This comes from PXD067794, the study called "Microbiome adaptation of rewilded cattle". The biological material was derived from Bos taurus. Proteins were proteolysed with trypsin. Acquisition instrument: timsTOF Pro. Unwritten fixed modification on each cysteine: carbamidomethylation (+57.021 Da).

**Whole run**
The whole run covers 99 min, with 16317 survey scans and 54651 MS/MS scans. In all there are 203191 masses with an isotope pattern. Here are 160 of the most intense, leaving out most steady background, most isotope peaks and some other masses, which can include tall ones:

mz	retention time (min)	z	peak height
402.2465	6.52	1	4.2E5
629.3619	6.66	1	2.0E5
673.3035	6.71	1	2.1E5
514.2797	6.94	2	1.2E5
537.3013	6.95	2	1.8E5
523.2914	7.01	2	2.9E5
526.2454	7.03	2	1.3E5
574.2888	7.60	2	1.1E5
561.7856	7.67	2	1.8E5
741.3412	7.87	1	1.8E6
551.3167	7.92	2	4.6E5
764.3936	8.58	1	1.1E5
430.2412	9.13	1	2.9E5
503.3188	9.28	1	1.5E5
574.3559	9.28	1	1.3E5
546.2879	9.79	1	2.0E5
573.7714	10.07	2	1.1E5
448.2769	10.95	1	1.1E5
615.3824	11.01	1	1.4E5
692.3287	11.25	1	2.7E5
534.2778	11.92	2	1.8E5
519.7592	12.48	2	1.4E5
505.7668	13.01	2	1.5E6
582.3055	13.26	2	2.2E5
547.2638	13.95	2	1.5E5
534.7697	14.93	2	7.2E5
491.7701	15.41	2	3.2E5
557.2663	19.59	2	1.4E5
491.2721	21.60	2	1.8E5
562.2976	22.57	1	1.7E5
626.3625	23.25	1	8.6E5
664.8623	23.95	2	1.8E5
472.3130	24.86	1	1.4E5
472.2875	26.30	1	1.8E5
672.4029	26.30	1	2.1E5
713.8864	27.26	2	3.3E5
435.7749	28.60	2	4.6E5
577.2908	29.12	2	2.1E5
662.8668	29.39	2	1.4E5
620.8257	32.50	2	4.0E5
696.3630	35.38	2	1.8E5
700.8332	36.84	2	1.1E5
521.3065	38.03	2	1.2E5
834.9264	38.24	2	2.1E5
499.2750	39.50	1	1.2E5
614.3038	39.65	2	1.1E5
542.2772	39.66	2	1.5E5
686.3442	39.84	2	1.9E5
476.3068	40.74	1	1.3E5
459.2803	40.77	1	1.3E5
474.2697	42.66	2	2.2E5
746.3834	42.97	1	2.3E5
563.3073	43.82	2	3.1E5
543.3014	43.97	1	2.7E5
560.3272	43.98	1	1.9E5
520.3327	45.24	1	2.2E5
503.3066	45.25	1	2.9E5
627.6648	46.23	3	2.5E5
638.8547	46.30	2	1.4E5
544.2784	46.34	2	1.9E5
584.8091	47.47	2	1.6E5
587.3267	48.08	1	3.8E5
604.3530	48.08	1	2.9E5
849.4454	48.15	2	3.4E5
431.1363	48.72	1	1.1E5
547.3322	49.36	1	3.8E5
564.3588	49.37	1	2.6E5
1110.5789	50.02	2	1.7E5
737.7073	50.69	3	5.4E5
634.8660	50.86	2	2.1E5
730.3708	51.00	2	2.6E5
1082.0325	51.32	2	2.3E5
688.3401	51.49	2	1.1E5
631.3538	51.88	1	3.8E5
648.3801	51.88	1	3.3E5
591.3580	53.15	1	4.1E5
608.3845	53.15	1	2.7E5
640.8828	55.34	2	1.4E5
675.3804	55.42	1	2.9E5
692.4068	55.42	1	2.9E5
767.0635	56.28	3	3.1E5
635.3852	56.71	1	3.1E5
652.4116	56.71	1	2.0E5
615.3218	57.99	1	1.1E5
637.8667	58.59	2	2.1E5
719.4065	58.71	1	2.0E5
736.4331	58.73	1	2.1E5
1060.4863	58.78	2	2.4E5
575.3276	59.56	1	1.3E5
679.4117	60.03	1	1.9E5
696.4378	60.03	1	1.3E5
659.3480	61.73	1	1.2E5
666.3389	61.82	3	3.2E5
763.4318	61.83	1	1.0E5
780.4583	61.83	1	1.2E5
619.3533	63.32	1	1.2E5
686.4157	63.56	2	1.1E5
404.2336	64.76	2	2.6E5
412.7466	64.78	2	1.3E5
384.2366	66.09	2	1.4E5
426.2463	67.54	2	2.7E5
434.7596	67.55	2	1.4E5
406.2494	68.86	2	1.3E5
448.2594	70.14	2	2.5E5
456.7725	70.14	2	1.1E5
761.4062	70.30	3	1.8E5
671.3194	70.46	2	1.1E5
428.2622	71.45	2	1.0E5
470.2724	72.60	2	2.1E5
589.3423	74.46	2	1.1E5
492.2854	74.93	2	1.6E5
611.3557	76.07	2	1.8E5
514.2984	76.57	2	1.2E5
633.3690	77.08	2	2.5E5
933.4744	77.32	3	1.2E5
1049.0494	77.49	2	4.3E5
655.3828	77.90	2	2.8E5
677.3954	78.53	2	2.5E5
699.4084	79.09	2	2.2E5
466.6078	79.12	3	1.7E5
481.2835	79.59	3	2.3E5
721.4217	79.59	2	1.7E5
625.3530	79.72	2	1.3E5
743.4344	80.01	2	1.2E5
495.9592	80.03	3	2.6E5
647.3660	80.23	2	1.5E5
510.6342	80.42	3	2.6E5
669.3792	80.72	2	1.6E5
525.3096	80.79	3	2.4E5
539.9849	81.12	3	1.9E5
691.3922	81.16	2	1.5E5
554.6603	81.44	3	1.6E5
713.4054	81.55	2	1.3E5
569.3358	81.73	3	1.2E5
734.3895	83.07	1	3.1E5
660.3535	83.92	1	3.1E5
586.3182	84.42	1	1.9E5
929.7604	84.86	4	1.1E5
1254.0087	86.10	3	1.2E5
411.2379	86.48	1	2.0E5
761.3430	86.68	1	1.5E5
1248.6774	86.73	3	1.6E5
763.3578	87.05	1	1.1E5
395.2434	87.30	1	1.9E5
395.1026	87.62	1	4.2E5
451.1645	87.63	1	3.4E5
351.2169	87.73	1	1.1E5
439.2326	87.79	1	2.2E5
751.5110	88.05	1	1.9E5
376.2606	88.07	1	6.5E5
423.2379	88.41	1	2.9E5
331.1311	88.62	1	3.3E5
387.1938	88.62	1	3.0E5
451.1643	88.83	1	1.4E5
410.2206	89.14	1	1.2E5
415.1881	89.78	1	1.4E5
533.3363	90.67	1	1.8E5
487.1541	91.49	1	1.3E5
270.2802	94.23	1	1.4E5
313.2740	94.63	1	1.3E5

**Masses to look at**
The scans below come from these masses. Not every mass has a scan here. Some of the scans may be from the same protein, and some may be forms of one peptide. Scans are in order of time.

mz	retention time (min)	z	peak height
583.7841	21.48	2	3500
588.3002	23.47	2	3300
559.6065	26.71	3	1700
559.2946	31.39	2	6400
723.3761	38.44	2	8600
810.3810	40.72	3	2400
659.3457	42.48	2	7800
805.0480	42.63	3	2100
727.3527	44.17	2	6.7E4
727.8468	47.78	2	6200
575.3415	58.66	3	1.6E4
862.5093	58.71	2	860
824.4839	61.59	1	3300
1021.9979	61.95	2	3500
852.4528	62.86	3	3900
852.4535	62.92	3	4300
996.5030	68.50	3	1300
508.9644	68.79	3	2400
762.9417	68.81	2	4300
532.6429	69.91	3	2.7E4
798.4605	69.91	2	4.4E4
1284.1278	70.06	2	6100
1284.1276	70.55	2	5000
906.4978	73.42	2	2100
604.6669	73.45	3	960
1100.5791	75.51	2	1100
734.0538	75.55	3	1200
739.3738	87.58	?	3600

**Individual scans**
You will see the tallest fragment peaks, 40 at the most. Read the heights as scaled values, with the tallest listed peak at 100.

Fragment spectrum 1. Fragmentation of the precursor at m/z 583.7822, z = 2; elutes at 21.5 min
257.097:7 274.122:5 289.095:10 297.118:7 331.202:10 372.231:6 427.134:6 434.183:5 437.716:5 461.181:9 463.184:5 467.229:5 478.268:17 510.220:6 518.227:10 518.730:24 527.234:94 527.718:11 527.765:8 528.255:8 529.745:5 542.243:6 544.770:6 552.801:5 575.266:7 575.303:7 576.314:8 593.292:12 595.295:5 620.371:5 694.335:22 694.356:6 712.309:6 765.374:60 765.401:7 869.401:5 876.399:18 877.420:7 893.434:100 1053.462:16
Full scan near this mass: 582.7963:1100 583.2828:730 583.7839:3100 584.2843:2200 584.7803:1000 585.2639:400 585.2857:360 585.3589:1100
Ions assigned: 893.434 y8, 527.234 y9^2+, 765.374 y7, 518.730 y9-NH3^2+, 694.335 y6, 876.399 y8-NH3, 478.268 y4, 1053.462 y9, 593.292 y5, 331.202 y3, 518.227 y9-H2O^2+, 289.095 int CQ, 461.181 int CQAT, 575.266 p-NH3^2+, 274.122 b2
First choice: ICQATDFSPK [99%]

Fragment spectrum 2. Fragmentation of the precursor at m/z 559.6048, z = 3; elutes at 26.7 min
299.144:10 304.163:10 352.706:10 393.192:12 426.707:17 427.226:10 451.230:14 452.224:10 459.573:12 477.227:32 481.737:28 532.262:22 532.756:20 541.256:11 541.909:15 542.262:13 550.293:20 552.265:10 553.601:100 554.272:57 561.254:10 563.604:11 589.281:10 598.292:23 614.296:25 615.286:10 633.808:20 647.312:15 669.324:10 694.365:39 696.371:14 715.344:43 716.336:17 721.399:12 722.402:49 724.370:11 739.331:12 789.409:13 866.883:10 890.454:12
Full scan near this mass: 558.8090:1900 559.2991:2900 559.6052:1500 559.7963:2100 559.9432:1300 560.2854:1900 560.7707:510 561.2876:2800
Ions assigned: 553.601 p-H2O^3+, 715.344 y5, 477.227 y7^2+, 481.737 b9^2+, 614.296 y4, 598.292 y9^2+, 532.262 b10^2+, 633.808 y10^2+, 426.707 y6^2+, 451.230 y3, 696.371 a7, 393.192 b4-H2O, 724.370 b7, 589.281 y9-H2O^2+, 304.163 y2
First choice: [-17.0265]-QNGKALETHTYFER [99%]

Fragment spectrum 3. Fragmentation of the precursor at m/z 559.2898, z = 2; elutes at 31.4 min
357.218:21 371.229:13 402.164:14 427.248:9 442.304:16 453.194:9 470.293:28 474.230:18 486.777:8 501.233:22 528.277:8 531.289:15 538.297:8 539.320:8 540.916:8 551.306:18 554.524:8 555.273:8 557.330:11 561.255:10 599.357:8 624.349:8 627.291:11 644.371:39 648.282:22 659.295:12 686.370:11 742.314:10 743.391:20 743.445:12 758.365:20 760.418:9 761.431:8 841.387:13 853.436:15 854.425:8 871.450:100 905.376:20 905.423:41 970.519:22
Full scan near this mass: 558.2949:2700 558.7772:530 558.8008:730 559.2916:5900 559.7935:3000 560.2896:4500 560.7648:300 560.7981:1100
Ions assigned: 871.450 b9, 905.423 y9, 470.293 b5, 970.519 b10, 648.282 y6, 357.218 b4, 743.391 b8, 442.304 a5, 853.436 b9-H2O, 402.164 int SEGQ, 557.330 b6, 686.370 b7, 561.255 y5, 854.425 b9-NH3, 539.320 b6-H2O
First choice: IVSGISEGQVE [99%]

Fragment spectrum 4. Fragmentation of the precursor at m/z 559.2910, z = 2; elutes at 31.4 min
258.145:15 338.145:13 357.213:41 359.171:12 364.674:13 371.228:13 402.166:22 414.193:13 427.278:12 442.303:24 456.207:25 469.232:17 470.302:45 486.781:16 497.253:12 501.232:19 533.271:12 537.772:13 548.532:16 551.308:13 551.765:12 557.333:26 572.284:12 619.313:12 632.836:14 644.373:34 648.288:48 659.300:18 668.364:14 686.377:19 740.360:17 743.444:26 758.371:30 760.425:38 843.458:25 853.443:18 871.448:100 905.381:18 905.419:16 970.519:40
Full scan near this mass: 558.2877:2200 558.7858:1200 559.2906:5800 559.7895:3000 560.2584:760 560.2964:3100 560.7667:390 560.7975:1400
The same precursor as scan 3 and at about the same time. The peaks in common include that scan's b4, b5, b6, b7, b9, b10, y6 and y9.
Ions assigned: 871.448 b9, 648.288 y6, 470.302 b5, 357.213 b4, 970.519 b10, 557.333 b6, 843.458 a9, 442.303 a5, 402.166 int SEGQ, 686.377 b7, 853.443 b9-H2O, 905.419 y9, 258.145 int SGI, 668.364 b7-H2O, 414.193 y4-H2O
First choice: IVSGISEGQVE [99%]

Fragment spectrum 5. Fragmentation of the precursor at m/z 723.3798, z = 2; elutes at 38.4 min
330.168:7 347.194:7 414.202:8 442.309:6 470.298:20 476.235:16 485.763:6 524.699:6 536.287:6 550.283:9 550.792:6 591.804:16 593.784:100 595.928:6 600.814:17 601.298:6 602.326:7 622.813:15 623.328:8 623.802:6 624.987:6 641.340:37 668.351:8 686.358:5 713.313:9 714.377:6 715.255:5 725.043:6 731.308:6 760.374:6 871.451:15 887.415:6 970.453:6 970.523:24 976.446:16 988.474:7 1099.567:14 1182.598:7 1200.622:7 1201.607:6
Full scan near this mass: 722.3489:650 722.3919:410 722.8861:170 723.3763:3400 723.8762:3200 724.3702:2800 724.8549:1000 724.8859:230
Against scan 4, the neutral mass is about 328.18 Da heavier. The peaks in common include scan 4's b5, b9 and b10. Moved by the same mass: that scan's y6 to 976.446 (y9 here).
Ions assigned: 970.523 b10, 470.298 b5, 476.235 y4, 976.446 y9, 871.451 b9, 1099.567 b11, 668.351 b7-H2O, 1182.598 b12-H2O, 330.168 y3-NH3, 1200.622 b12, 347.194 y3, 714.377 p-H2O^2+, 760.374 y7, 686.358 b7
First choice: IVSGISEGQVETVQ [90%]

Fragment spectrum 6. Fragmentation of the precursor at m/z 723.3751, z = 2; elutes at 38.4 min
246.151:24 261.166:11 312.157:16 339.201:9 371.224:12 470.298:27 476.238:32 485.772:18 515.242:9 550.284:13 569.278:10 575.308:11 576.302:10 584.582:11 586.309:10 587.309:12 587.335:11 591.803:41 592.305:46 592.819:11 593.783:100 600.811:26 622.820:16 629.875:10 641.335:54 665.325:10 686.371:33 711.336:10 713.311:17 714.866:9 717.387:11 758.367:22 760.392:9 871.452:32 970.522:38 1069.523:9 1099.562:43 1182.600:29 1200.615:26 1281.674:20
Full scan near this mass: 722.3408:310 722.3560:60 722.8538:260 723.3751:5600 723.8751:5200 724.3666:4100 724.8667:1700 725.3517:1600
The same precursor as scan 5 and at about the same time. Recurring here: scan 5's b5, b7, b9, b10, b11, b12, y4 and y7.
Ions assigned: 1099.562 b11, 970.522 b10, 686.371 b7, 476.238 y4, 871.452 b9, 1182.600 b12-H2O, 470.298 b5, 1200.615 b12, 1281.674 b13-H2O, 575.308 y5, 714.866 p-NH3^2+, 760.392 y7, 339.201 b4-H2O
First choice: IVSGISEGQVETVQ [90%]

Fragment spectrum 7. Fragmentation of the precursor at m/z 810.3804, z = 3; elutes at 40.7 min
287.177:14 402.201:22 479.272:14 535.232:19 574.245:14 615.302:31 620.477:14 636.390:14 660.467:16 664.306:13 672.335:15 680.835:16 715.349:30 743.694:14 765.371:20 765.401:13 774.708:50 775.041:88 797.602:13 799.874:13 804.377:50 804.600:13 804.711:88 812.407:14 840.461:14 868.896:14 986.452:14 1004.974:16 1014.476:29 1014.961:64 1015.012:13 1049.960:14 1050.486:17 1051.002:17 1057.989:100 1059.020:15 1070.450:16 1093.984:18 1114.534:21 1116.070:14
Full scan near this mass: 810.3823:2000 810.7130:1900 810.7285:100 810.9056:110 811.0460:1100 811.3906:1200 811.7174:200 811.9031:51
Ions assigned: -
First choice: no peptide assigned

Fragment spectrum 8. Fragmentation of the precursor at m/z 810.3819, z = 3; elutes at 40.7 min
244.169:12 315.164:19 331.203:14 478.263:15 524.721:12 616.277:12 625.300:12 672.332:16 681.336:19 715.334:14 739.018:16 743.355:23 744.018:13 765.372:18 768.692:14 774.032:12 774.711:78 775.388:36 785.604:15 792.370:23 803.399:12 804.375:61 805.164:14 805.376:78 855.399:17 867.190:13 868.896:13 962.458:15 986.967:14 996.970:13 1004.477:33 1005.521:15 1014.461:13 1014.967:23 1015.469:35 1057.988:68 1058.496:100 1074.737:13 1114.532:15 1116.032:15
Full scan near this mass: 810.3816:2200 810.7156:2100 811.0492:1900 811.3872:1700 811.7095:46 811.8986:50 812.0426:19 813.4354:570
Ions assigned: -
First choice: no peptide assigned

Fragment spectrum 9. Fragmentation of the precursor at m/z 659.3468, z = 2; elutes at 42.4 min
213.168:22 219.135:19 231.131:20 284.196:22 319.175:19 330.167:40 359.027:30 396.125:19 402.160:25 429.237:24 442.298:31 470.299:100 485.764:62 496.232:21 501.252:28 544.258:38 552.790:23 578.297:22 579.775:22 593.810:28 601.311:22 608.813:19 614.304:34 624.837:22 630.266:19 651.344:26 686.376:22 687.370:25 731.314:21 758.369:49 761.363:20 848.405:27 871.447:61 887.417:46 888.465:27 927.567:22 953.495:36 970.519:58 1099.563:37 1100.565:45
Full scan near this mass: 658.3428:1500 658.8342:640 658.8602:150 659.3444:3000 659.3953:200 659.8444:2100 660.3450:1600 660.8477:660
Against scan 6, this peptide measures about 128.06 Da lighter. The peaks in common include scan 6's b5, b7, b9, b10 and b11.
Ions assigned: 470.299 b5, 871.447 b9, 970.519 b10, 1100.565 b11 iso1, 330.167 y3-H2O, 1099.563 b11, 953.495 b10-NH3, 614.304 y6-H2O, 848.405 y8, 402.160 int SEGQ, 429.237 y4-H2O, 686.376 b7, 761.363 y7, 219.135 y2
First choice: IVSGISEGQVETV [99%]

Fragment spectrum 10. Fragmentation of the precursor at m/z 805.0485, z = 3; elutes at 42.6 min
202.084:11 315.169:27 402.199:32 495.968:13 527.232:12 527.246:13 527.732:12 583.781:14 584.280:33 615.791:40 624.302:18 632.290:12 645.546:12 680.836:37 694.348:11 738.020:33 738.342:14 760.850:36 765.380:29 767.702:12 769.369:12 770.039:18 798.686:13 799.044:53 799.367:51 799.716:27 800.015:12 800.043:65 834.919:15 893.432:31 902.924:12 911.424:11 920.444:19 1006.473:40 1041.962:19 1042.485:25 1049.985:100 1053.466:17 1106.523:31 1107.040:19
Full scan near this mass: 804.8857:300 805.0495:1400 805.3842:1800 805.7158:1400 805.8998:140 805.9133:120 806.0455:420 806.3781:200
Compared with scan 1, this peptide measures about 1246.57 Da heavier. The peaks in common include that scan's y6, y7, y8, y9 and y9^2+.
Ions assigned: 1049.985 y20^2+, 799.044 p-H2O^3+, 799.367 p-NH3^3+, 615.791 b13-NH3^2+, 1006.473 y19^2+, 680.836 b14^2+, 760.850 b15^2+, 738.020 y21^3+, 402.199 b4, 1106.523 y21^2+, 893.432 y8, 765.380 y7, 315.169 b3, 920.444 y17^2+, 1041.962 b20^2+, 624.302 b13^2+, 1053.466 y9, 834.919 y15^2+, 583.781 y10^2+, 527.232 y9^2+, 527.732 y9^2+ iso1, 694.348 y6, 202.084 b2
First choice: NSLSGDGNSKSSLICQATDFSPK [99%]

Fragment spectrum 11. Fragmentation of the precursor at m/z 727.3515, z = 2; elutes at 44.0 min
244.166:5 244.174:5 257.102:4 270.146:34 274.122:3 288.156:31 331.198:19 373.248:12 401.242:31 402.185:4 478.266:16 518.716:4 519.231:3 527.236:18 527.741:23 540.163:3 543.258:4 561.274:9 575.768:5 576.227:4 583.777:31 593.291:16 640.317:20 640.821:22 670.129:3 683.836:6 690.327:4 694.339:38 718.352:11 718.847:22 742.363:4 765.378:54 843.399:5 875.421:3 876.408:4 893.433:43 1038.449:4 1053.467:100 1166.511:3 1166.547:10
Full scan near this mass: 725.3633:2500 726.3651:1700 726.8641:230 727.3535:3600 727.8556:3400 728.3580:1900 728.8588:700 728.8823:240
Against scan 1, this peptide measures about 287.14 Da heavier. The peaks in common include scan 1's y3, y4, y5, y6, y7, y8, y9 and y9^2+. Shifted by that mass: that scan's b2 to 561.274 (b5 here).
Ions assigned: 1053.467 y9, 765.378 y7, 893.433 y8, 694.339 y6, 270.146 b3-H2O, 288.156 b3, 401.242 b4, 583.777 y10^2+, 527.741 y9^2+ iso1, 718.847 p-NH3^2+, 640.821 y11^2+ iso1, 640.317 y11^2+, 331.198 y3, 527.236 y9^2+, 593.291 y5, 478.266 y4, 718.352 p-H2O^2+, 1166.547 y10, 561.274 b5, 683.836 y12^2+, 843.399 b8-H2O, 244.166 y2, 742.363 b7-H2O, 543.258 b5-H2O, 876.408 y8-NH3, 274.122 int IC, 875.421 y8-H2O
First choice: SSLICQATDFSPK [99%]

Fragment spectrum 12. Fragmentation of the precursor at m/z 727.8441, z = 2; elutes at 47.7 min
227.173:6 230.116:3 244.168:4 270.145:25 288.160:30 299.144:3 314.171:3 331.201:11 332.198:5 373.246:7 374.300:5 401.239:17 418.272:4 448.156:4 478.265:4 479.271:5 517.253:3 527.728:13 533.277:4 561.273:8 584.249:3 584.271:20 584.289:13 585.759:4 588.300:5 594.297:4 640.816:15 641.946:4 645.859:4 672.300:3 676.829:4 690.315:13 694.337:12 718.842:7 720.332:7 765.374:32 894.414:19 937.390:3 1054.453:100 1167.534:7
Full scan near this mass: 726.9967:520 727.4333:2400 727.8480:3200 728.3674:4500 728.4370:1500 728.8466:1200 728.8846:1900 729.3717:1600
Relative to scan 11, the neutral mass is about 0.99 Da heavier. The peaks in common include scan 11's b3, b4, b5, y2, y3, y4, y6 and y7. Shifted by that mass, divided by the ion's charge: that scan's y8 to 894.414, y9 to 1054.453, y9^2+ to 527.728, y10 to 1167.534, y10^2+ to 584.271.
Ions assigned: 1054.453 y9, 765.374 y7, 288.160 b3, 270.145 b3-H2O, 584.271 y10^2+, 894.414 y8, 401.239 b4, 640.816 y11^2+, 527.728 y9^2+, 690.315 b6, 694.337 y6, 331.201 y3, 561.273 b5, 1167.534 y10, 373.246 a4, 718.842 p-H2O^2+, 244.168 y2, 478.265 y4, 533.277 a5, 672.300 b6-H2O, 314.171 y3-NH3
First choice: SSLICQ[+0.9840]ATDFSPK [99%]

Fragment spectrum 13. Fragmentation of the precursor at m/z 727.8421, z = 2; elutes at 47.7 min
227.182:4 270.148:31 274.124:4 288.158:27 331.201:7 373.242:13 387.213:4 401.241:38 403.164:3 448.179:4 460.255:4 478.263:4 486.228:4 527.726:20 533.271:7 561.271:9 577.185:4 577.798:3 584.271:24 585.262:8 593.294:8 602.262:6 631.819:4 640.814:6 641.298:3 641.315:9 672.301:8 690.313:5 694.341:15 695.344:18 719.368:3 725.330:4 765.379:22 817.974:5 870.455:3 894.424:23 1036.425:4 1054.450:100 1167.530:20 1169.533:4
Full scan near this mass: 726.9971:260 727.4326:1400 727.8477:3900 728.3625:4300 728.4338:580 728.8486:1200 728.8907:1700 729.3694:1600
The same precursor as scan 12 and at about the same time. Shared peaks include scan 12's y6, y7, y8, y9, y9^2+, y10, y10^2+ and y11^2+.
Ions assigned: 1054.450 y9, 401.241 b4, 270.148 b3-H2O, 288.158 b3, 584.271 y10^2+, 894.424 y8, 765.379 y7, 1167.530 y10, 527.726 y9^2+, 694.341 y6, 373.242 a4, 641.315 y11^2+ iso1, 561.271 b5, 593.294 y5, 672.301 b6-H2O, 331.201 y3, 640.814 y11^2+, 690.313 b6, 478.263 y4, 274.124 int IC, 460.255 y4-H2O, 403.164 int ICQ[+0.9840]
First choice: SSLICQ[+0.9840]ATDFSPK [99%]

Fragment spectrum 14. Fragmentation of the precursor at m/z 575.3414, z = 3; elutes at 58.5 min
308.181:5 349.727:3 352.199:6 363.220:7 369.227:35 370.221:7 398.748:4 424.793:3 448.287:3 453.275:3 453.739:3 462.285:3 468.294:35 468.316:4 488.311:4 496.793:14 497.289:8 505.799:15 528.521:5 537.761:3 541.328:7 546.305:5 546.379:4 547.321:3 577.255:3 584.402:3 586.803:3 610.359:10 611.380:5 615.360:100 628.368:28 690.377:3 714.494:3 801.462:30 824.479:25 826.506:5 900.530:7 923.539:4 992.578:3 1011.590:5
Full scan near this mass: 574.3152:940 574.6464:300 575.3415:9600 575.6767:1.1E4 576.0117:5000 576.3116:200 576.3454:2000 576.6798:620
Ions assigned: 615.360 y5, 369.227 y3, 468.294 y4, 801.462 y7, 628.368 b6, 824.479 b8, 505.799 b10^2+, 496.793 b10-H2O^2+, 610.359 b6-H2O, 497.289 b10-NH3^2+, 541.328 b5, 900.530 y8, 363.220 b7^2+, 352.199 y3-NH3, 308.181 y5^2+, 923.539 b9, 462.285 b9^2+, 992.578 b10-H2O, 453.275 b9-H2O^2+
First choice: KAEVLSPVVSVFVPPR [99%]

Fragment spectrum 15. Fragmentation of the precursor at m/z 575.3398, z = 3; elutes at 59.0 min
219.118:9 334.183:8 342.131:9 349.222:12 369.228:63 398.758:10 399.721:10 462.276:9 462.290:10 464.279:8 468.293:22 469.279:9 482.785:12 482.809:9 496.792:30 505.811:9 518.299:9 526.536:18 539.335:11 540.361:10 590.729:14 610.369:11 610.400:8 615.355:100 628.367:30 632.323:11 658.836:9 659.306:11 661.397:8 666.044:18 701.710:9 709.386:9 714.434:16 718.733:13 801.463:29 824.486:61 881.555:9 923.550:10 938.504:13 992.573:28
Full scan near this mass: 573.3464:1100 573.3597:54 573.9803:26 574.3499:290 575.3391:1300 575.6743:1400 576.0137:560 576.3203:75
The same precursor as scan 14. The peaks in common include scan 14's b6, b8, b9, b9^2+, y3, y4, y5 and y7.
Ions assigned: 615.355 y5, 369.228 y3, 824.486 b8, 628.367 b6, 496.792 b10-H2O^2+, 801.463 y7, 992.573 b10-H2O, 468.293 y4, 714.434 y6, 923.550 b9, 462.276 b9^2+
First choice: KAEVLSPVVSVFVPPR [90%]

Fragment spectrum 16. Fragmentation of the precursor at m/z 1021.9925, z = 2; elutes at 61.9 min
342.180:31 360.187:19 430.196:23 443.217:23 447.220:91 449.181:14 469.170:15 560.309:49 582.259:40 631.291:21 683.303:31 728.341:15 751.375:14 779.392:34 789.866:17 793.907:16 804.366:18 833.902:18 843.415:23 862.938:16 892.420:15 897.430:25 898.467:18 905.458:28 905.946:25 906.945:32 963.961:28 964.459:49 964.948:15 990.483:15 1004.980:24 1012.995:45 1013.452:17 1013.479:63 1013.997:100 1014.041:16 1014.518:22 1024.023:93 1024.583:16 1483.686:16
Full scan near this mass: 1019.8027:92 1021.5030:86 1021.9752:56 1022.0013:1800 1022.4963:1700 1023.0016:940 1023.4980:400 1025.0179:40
Ions assigned: 447.220 y4, 1013.479 p-NH3^2+, 560.309 y5, 1012.995 p-H2O^2+, 582.259 b5, 779.392 y13-NH3^2+, 683.303 b6, 342.180 y3-H2O, 897.430 b8, 430.196 y4-NH3, 360.187 y3, 833.902 b14-NH3^2+, 1483.686 b12, 469.170 b4
First choice: AYSM[+15.9949]LTITERDWLSQNV [60%]

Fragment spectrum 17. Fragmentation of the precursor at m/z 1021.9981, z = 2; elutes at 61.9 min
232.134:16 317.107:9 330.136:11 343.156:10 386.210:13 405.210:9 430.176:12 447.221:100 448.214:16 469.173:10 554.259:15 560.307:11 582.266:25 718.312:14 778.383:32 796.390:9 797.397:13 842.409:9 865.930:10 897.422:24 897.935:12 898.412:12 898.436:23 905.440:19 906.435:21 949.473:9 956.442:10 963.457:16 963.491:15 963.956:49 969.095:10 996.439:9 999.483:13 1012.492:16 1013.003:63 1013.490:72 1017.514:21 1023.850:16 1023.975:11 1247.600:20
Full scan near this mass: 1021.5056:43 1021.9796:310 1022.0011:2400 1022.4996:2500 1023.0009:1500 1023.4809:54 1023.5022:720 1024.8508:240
Ions assigned: 447.221 y4, 1013.490 p-NH3^2+, 1013.003 p-H2O^2+, 778.383 b7-H2O, 582.266 b5, 898.436 b15-NH3^2+ iso1, 906.435 b15^2+, 1017.514 y8, 1247.600 y10, 232.134 y2, 963.457 b16^2+, 897.935 b15-NH3^2+, 560.307 y5, 343.156 y3-NH3, 469.173 b4, 842.409 b14^2+, 796.390 b7
First choice: AYSM[+15.9949]LTITERDWLSQNV [99%]

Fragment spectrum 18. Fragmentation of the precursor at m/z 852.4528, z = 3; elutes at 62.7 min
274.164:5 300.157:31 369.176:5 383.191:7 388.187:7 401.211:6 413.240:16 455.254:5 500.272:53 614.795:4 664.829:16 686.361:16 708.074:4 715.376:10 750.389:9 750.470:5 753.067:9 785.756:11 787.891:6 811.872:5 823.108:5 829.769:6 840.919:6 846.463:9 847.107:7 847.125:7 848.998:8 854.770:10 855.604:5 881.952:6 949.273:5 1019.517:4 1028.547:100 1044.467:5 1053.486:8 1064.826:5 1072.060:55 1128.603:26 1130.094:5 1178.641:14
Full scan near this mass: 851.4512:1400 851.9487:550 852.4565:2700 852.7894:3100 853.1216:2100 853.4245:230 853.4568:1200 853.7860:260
Ions assigned: 1028.547 y20^2+, 1072.060 y21^2+, 500.272 b5, 300.157 b3, 1128.603 y22^2+, 413.240 b4, 664.829 y13^2+, 785.756 y23^3+, 388.187 y4-NH3, 787.891 y15^2+
First choice: AEVLSPVVSVFVPPRNSLSGDGNSK [90%]

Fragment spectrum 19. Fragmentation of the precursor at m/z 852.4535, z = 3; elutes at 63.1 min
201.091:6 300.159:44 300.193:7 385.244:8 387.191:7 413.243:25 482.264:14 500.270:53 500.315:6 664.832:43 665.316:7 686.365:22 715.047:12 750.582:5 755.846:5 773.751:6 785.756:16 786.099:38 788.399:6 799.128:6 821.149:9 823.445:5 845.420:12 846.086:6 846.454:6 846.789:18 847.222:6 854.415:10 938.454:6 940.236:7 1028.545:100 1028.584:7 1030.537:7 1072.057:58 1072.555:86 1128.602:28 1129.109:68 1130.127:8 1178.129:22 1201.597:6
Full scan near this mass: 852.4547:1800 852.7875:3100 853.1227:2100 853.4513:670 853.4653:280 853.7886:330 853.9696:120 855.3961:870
Same precursor as scan 18 and at about the same time. Recurring here: scan 18's b3, b4, b5, y13^2+, y20^2+, y21^2+, y22^2+ and y23^3+.
Ions assigned: 1028.545 y20^2+, 1072.555 y21^2+ iso1, 1129.109 y22^2+ iso1, 1072.057 y21^2+, 500.270 b5, 300.159 b3, 664.832 y13^2+, 1128.602 y22^2+, 413.243 b4, 1178.129 y23^2+, 846.789 p-NH3^3+, 785.756 y23^3+, 482.264 b5-H2O, 385.244 a4, 300.193 int VLS, 387.191 y4-H2O, 201.091 b2, 846.454 p-H2O^3+
First choice: AEVLSPVVSVFVPPRNSLSGDGNSK [60%]

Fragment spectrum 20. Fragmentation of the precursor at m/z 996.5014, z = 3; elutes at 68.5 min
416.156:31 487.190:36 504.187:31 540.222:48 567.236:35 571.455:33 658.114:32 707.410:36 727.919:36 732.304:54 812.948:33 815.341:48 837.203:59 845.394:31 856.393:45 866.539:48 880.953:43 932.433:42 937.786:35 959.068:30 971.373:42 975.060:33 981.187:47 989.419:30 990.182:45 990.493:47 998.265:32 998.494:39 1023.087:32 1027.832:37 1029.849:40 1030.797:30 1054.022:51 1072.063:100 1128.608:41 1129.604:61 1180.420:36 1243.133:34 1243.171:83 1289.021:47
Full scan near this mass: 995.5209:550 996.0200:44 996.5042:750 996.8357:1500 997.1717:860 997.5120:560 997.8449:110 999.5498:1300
Compared with scan 18, this peptide measures about 432.15 Da heavier. Shared peaks include scan 18's y21^2+ and y22^2+. Moved by the same mass: scan 18's b3 to 732.304 (b7 here), b4 to 845.394 (b8 here), b5 to 932.433 (b9 here).
Ions assigned: 1072.063 y21^2+, 732.304 b7, 990.493 p-H2O^3+, 880.953 y17^2+, 932.433 b9, 1128.608 y22^2+, 845.394 b8
First choice: SESEAEVLSPVVSVFVPPRNSLSGDGNSK [60%]

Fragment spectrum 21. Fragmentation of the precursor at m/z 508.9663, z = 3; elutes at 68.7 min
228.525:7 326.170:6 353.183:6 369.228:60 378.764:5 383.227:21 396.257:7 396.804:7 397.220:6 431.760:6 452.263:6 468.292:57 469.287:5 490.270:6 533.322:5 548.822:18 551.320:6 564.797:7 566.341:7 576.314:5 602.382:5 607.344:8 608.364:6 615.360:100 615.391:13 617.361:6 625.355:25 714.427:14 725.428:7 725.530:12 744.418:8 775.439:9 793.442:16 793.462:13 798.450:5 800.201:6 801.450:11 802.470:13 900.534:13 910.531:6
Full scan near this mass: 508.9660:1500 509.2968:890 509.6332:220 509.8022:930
Against scan 15, this peptide measures about 199.12 Da lighter. The peaks in common include scan 15's y3, y4, y5, y6 and y7. Moved by the same mass: that scan's b8 to 625.355 (b6 here).
Ions assigned: 615.360 y5, 369.228 y3, 468.292 y4, 625.355 b6, 383.227 int SPVV, 548.822 y10^2+, 793.442 b8-H2O, 714.427 y6, 900.534 y8, 801.450 y7, 607.344 b6-H2O, 910.531 b9
First choice: EVLSPVVSVFVPPR [99%]

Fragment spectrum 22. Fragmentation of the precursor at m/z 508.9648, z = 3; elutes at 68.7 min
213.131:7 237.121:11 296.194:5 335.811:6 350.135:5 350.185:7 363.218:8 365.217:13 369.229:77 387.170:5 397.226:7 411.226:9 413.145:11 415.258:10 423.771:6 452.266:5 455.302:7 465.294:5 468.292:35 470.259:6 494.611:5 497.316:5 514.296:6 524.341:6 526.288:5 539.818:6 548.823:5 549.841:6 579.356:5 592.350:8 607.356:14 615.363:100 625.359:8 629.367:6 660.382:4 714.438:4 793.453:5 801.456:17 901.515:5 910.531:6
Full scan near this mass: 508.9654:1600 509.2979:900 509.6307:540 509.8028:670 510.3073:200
Same precursor as scan 21 and at about the same time. Recurring here: that scan's b6, b9, y3, y4, y5, y6, y7 and y10^2+.
Ions assigned: 615.363 y5, 369.229 y3, 468.292 y4, 801.456 y7, 607.356 b6-H2O, 411.226 b4-H2O, 592.350 y11^2+, 625.359 b6, 539.818 y10-H2O^2+, 629.367 int PVVSVF, 910.531 b9, 793.453 b8-H2O, 526.288 b5, 548.823 y10^2+, 714.438 y6
First choice: EVLSPVVSVFVPPR [99%]

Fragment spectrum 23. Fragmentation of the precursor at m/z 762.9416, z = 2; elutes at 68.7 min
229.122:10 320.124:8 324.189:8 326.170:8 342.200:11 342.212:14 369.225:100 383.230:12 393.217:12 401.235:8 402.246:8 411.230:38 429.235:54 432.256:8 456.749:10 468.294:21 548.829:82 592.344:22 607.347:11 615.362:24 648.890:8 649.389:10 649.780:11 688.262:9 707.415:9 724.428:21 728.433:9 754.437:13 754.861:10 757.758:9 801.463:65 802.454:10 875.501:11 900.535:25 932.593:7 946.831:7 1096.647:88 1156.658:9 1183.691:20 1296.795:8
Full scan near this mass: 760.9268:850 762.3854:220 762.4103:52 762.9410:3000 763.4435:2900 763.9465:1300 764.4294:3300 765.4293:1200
Same neutral mass as scan 22, in a different charge state and at about the same time. The peaks in common include scan 22's y3, y4, y5, y7, y10^2+ and y11^2+.
Ions assigned: 369.225 y3, 1096.647 y10, 548.829 y10^2+, 801.463 y7, 429.235 b4, 411.230 b4-H2O, 900.535 y8, 615.362 y5, 592.344 y11^2+, 468.294 y4, 724.428 b7, 1183.691 y11, 754.437 p-NH3^2+, 383.230 int SPVV, 342.200 b3, 607.347 b6-H2O, 229.122 b2, 649.389 y12^2+ iso1, 1156.658 b11, 324.189 b3-H2O, 401.235 y7^2+, 648.890 y12^2+
First choice: EVLSPVVSVFVPPR [99%]

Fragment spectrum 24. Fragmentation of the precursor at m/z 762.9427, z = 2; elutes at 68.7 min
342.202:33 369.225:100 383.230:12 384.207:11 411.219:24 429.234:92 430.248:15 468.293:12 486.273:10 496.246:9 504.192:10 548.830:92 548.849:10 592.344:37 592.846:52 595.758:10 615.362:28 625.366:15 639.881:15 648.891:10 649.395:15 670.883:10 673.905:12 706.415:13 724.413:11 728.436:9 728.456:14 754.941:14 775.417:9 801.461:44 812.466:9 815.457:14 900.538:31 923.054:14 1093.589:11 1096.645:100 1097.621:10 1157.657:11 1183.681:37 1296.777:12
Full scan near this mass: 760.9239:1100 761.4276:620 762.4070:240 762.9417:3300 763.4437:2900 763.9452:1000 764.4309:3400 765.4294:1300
The same neutral mass as scan 22, at another charge and at about the same time. Shared peaks include scan 22's b6, y3, y4, y5, y7, y10^2+ and y11^2+.
Ions assigned: 369.225 y3, 1096.645 y10, 548.830 y10^2+, 429.234 b4, 592.846 y11^2+ iso1, 801.461 y7, 592.344 y11^2+, 1183.681 y11, 342.202 b3, 900.538 y8, 615.362 y5, 411.219 b4-H2O, 625.366 b6, 639.881 y12-H2O^2+, 649.395 y12^2+ iso1, 706.415 b7-H2O, 383.230 int SPVV, 1296.777 y12, 468.293 y4, 724.413 b7, 648.891 y12^2+
First choice: EVLSPVVSVFVPPR [99%]

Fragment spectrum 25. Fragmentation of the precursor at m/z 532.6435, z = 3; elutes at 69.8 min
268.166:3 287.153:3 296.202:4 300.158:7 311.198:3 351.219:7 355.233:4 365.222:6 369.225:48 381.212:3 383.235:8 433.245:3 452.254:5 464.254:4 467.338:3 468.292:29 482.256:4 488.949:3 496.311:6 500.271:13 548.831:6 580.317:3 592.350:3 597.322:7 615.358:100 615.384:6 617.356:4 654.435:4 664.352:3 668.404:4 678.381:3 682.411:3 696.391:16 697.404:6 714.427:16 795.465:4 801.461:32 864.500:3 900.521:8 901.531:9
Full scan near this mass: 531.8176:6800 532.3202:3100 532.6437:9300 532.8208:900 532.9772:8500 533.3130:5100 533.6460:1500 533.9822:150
Against scan 21, this peptide measures about 71.03 Da heavier. Shared peaks include scan 21's y3, y4, y5, y6, y7, y8 and y10^2+. Moved by the same mass: that scan's b6 to 696.391 (b7 here).
Ions assigned: 615.358 y5, 369.225 y3, 801.461 y7, 468.292 y4, 696.391 b7, 714.427 y6, 500.271 b5, 901.531 y8 iso1, 900.521 y8, 300.158 b3, 597.322 b6, 697.404 y6-NH3, 548.831 y10^2+, 482.256 b5-H2O, 795.465 b8, 592.350 y11^2+, 678.381 b7-H2O, 433.245 int VSVF
First choice: AEVLSPVVSVFVPPR [99%]

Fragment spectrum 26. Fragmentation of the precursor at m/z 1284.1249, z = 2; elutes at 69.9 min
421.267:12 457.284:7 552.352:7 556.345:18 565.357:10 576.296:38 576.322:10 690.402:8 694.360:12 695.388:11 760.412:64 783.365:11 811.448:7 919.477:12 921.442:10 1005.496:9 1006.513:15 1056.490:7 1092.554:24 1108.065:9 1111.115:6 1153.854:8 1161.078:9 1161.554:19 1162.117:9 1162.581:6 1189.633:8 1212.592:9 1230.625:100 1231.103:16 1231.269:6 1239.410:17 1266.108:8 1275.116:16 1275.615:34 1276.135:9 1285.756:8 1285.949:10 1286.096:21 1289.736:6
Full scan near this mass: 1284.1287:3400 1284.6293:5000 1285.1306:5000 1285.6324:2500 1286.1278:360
Ions assigned: -
First choice: no reliable match

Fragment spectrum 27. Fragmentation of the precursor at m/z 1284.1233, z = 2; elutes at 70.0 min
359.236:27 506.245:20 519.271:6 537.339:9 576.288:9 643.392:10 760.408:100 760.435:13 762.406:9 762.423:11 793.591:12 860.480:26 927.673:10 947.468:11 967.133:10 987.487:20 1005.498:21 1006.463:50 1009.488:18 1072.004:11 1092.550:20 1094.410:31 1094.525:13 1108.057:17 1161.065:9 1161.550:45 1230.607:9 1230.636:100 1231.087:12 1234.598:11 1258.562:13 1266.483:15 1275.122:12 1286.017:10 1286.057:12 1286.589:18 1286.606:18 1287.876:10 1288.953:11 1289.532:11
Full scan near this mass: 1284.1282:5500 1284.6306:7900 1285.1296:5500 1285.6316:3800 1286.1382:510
Ions assigned: -
First choice: not identified

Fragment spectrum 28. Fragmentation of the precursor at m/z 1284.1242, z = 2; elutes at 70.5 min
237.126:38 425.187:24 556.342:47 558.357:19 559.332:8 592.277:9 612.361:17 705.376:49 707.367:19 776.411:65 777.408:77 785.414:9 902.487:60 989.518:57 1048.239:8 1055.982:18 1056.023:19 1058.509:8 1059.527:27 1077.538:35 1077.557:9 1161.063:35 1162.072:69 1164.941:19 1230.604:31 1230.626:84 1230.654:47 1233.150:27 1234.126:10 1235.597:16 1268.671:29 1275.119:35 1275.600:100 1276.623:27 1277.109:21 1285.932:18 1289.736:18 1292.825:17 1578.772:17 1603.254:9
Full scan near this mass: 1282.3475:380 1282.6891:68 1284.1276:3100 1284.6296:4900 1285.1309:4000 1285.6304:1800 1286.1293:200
Ions assigned: -
First choice: none found

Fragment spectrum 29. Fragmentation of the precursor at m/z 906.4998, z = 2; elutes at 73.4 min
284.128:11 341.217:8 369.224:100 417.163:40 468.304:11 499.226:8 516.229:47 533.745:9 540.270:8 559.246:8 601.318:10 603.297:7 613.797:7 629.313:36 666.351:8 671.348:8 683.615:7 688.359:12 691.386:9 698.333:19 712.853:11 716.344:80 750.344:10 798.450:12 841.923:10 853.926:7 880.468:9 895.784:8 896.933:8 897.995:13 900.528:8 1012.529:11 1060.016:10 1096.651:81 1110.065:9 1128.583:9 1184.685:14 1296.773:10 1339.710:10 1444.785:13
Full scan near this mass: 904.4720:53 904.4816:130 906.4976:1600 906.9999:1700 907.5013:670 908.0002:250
Compared with scan 25, this peptide measures about 216.08 Da heavier. The peaks in common include scan 25's y3 and y8. Shifted by that mass: that scan's b3 to 516.229 (b5 here), b5 to 716.344 (b7 here).
Ions assigned: 369.224 y3, 1096.651 y10, 716.344 b7, 516.229 b5, 417.163 b4, 629.313 b6, 698.333 b7-H2O, 1296.773 y12, 601.318 a6, 900.528 y8
First choice: SEAEVLSPVVSVFVPPR [90%]

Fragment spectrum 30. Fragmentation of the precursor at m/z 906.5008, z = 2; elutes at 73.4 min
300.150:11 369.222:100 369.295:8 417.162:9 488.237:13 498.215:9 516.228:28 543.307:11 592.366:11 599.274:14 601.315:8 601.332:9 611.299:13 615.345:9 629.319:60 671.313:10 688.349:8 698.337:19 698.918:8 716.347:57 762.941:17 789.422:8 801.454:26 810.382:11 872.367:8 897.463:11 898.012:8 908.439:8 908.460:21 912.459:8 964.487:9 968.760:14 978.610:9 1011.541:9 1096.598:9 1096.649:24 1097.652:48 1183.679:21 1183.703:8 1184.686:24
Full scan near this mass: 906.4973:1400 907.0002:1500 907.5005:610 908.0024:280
The same precursor as scan 29 and at about the same time. Recurring here: scan 29's b4, b5, b6, b7, y3 and y10.
Ions assigned: 369.222 y3, 629.319 b6, 716.347 b7, 516.228 b5, 801.454 y7, 1096.649 y10, 1184.686 y11 iso1, 1183.679 y11, 698.337 b7-H2O, 762.941 y14^2+, 611.299 b6-H2O, 488.237 a5, 417.162 b4, 498.215 b5-H2O, 1011.541 b10, 601.315 a6, 688.349 a7, 912.459 b9
First choice: SEAEVLSPVVSVFVPPR [99%]

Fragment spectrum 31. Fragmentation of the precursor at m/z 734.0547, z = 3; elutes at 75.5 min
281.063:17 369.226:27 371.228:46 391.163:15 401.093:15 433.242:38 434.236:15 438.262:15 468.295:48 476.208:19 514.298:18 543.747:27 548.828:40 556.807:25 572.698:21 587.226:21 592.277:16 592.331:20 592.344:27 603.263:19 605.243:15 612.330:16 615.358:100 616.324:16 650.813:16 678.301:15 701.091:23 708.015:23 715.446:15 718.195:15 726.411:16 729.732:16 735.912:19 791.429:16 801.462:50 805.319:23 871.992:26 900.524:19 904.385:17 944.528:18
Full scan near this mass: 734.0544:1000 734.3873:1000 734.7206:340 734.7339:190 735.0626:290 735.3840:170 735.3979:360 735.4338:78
Compared with scan 30, this peptide measures about 388.16 Da heavier. Shared peaks include that scan's y3 and y7. Moved by the same mass: that scan's b4 to 805.319 (b8 here), b5 to 904.385 (b9 here).
Ions assigned: 615.358 y5, 801.462 y7, 468.295 y4, 548.828 y10^2+, 433.242 int VSVF, 369.226 y3, 592.344 y11^2+, 805.319 b8, 587.226 b6-H2O, 900.524 y8, 904.385 b9, 605.243 b6
First choice: ATSESEAEVLSPVVSVFVPPR [99%]

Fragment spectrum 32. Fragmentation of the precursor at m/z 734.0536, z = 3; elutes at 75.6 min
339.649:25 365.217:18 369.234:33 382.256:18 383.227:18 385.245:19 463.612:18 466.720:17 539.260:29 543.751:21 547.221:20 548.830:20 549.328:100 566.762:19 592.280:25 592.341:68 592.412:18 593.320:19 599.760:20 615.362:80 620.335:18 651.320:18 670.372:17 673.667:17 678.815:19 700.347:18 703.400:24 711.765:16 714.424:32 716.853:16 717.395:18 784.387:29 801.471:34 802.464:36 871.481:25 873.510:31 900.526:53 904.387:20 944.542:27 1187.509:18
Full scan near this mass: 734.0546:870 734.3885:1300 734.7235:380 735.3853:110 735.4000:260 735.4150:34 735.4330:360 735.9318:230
Same precursor as scan 31 and at about the same time. The peaks in common include that scan's b9, y5, y7, y8, y10^2+ and y11^2+.
Ions assigned: 615.362 y5, 592.341 y11^2+, 900.526 y8, 801.471 y7, 714.424 y6, 548.830 y10^2+, 904.387 b9, 385.245 int VVSV, 383.227 int SPVV
First choice: ATSESEAEVLSPVVSVFVPPR [90%]

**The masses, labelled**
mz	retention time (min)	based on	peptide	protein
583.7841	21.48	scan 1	ICQATDFSPK	Ig mu chain C region (A0A3Q1M032)
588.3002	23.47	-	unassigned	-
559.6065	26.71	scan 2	[-17.0265]-QNGKALETHTYFER	Ig mu chain C region (A0A3Q1M032)
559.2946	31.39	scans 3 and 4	IVSGISEGQVE	Ig mu chain C region (A0A3Q1M032)
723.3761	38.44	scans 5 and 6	IVSGISEGQVETVQ	Ig mu chain C region (A0A3Q1M032)
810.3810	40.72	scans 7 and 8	unassigned	-
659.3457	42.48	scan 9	IVSGISEGQVETV	Ig mu chain C region (A0A3Q1M032)
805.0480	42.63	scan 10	NSLSGDGNSKSSLICQATDFSPK	Ig mu chain C region (A0A3Q1M032)
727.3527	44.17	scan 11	SSLICQATDFSPK	Ig mu chain C region (A0A3Q1M032)
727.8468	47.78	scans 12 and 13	SSLICQ[+0.9840]ATDFSPK	Ig mu chain C region (A0A3Q1M032)
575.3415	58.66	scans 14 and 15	KAEVLSPVVSVFVPPR	a variant or close relative of Ig mu chain C region (A0A3Q1M032)
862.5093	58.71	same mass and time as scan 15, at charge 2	KAEVLSPVVSVFVPPR	a variant or close relative of Ig mu chain C region (A0A3Q1M032)
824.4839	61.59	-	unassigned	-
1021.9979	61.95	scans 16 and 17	AYSM[+15.9949]LTITERDWLSQNV	Ig mu chain C region (A0A3Q1M032)
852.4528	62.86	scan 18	AEVLSPVVSVFVPPRNSLSGDGNSK	Ig mu chain C region (A0A3Q1M032)
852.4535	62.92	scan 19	AEVLSPVVSVFVPPRNSLSGDGNSK (uncertain)	Ig mu chain C region (A0A3Q1M032), if the peptide is right
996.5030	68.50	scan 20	SESEAEVLSPVVSVFVPPRNSLSGDGNSK (uncertain)	Ig mu chain C region (A0A3Q1M032), if the peptide is right
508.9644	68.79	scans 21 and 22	EVLSPVVSVFVPPR	Ig mu chain C region (A0A3Q1M032)
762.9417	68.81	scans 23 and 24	EVLSPVVSVFVPPR	Ig mu chain C region (A0A3Q1M032)
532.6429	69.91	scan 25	AEVLSPVVSVFVPPR	Ig mu chain C region (A0A3Q1M032)
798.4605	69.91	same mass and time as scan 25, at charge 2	AEVLSPVVSVFVPPR	Ig mu chain C region (A0A3Q1M032)
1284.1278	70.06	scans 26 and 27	unassigned	-
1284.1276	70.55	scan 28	unassigned	-
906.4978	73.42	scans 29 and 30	SEAEVLSPVVSVFVPPR	Ig mu chain C region (A0A3Q1M032)
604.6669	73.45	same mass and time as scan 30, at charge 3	SEAEVLSPVVSVFVPPR	Ig mu chain C region (A0A3Q1M032)
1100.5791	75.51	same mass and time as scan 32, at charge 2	ATSESEAEVLSPVVSVFVPPR	Ig mu chain C region (A0A3Q1M032)
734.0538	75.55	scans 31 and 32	ATSESEAEVLSPVVSVFVPPR	Ig mu chain C region (A0A3Q1M032)
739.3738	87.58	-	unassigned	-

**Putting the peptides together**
- Scans 1, 2, 3, 4, 5, 6, 9, 10, 11, 12, 13, 14, 15, 17, 18, 21, 22, 23, 24, 25, 29, 30, 31 and 32: 14 peptides of Ig mu chain C region (A0A3Q1M032) or of its close relatives. Scans 16, 19 and 20 may belong here too.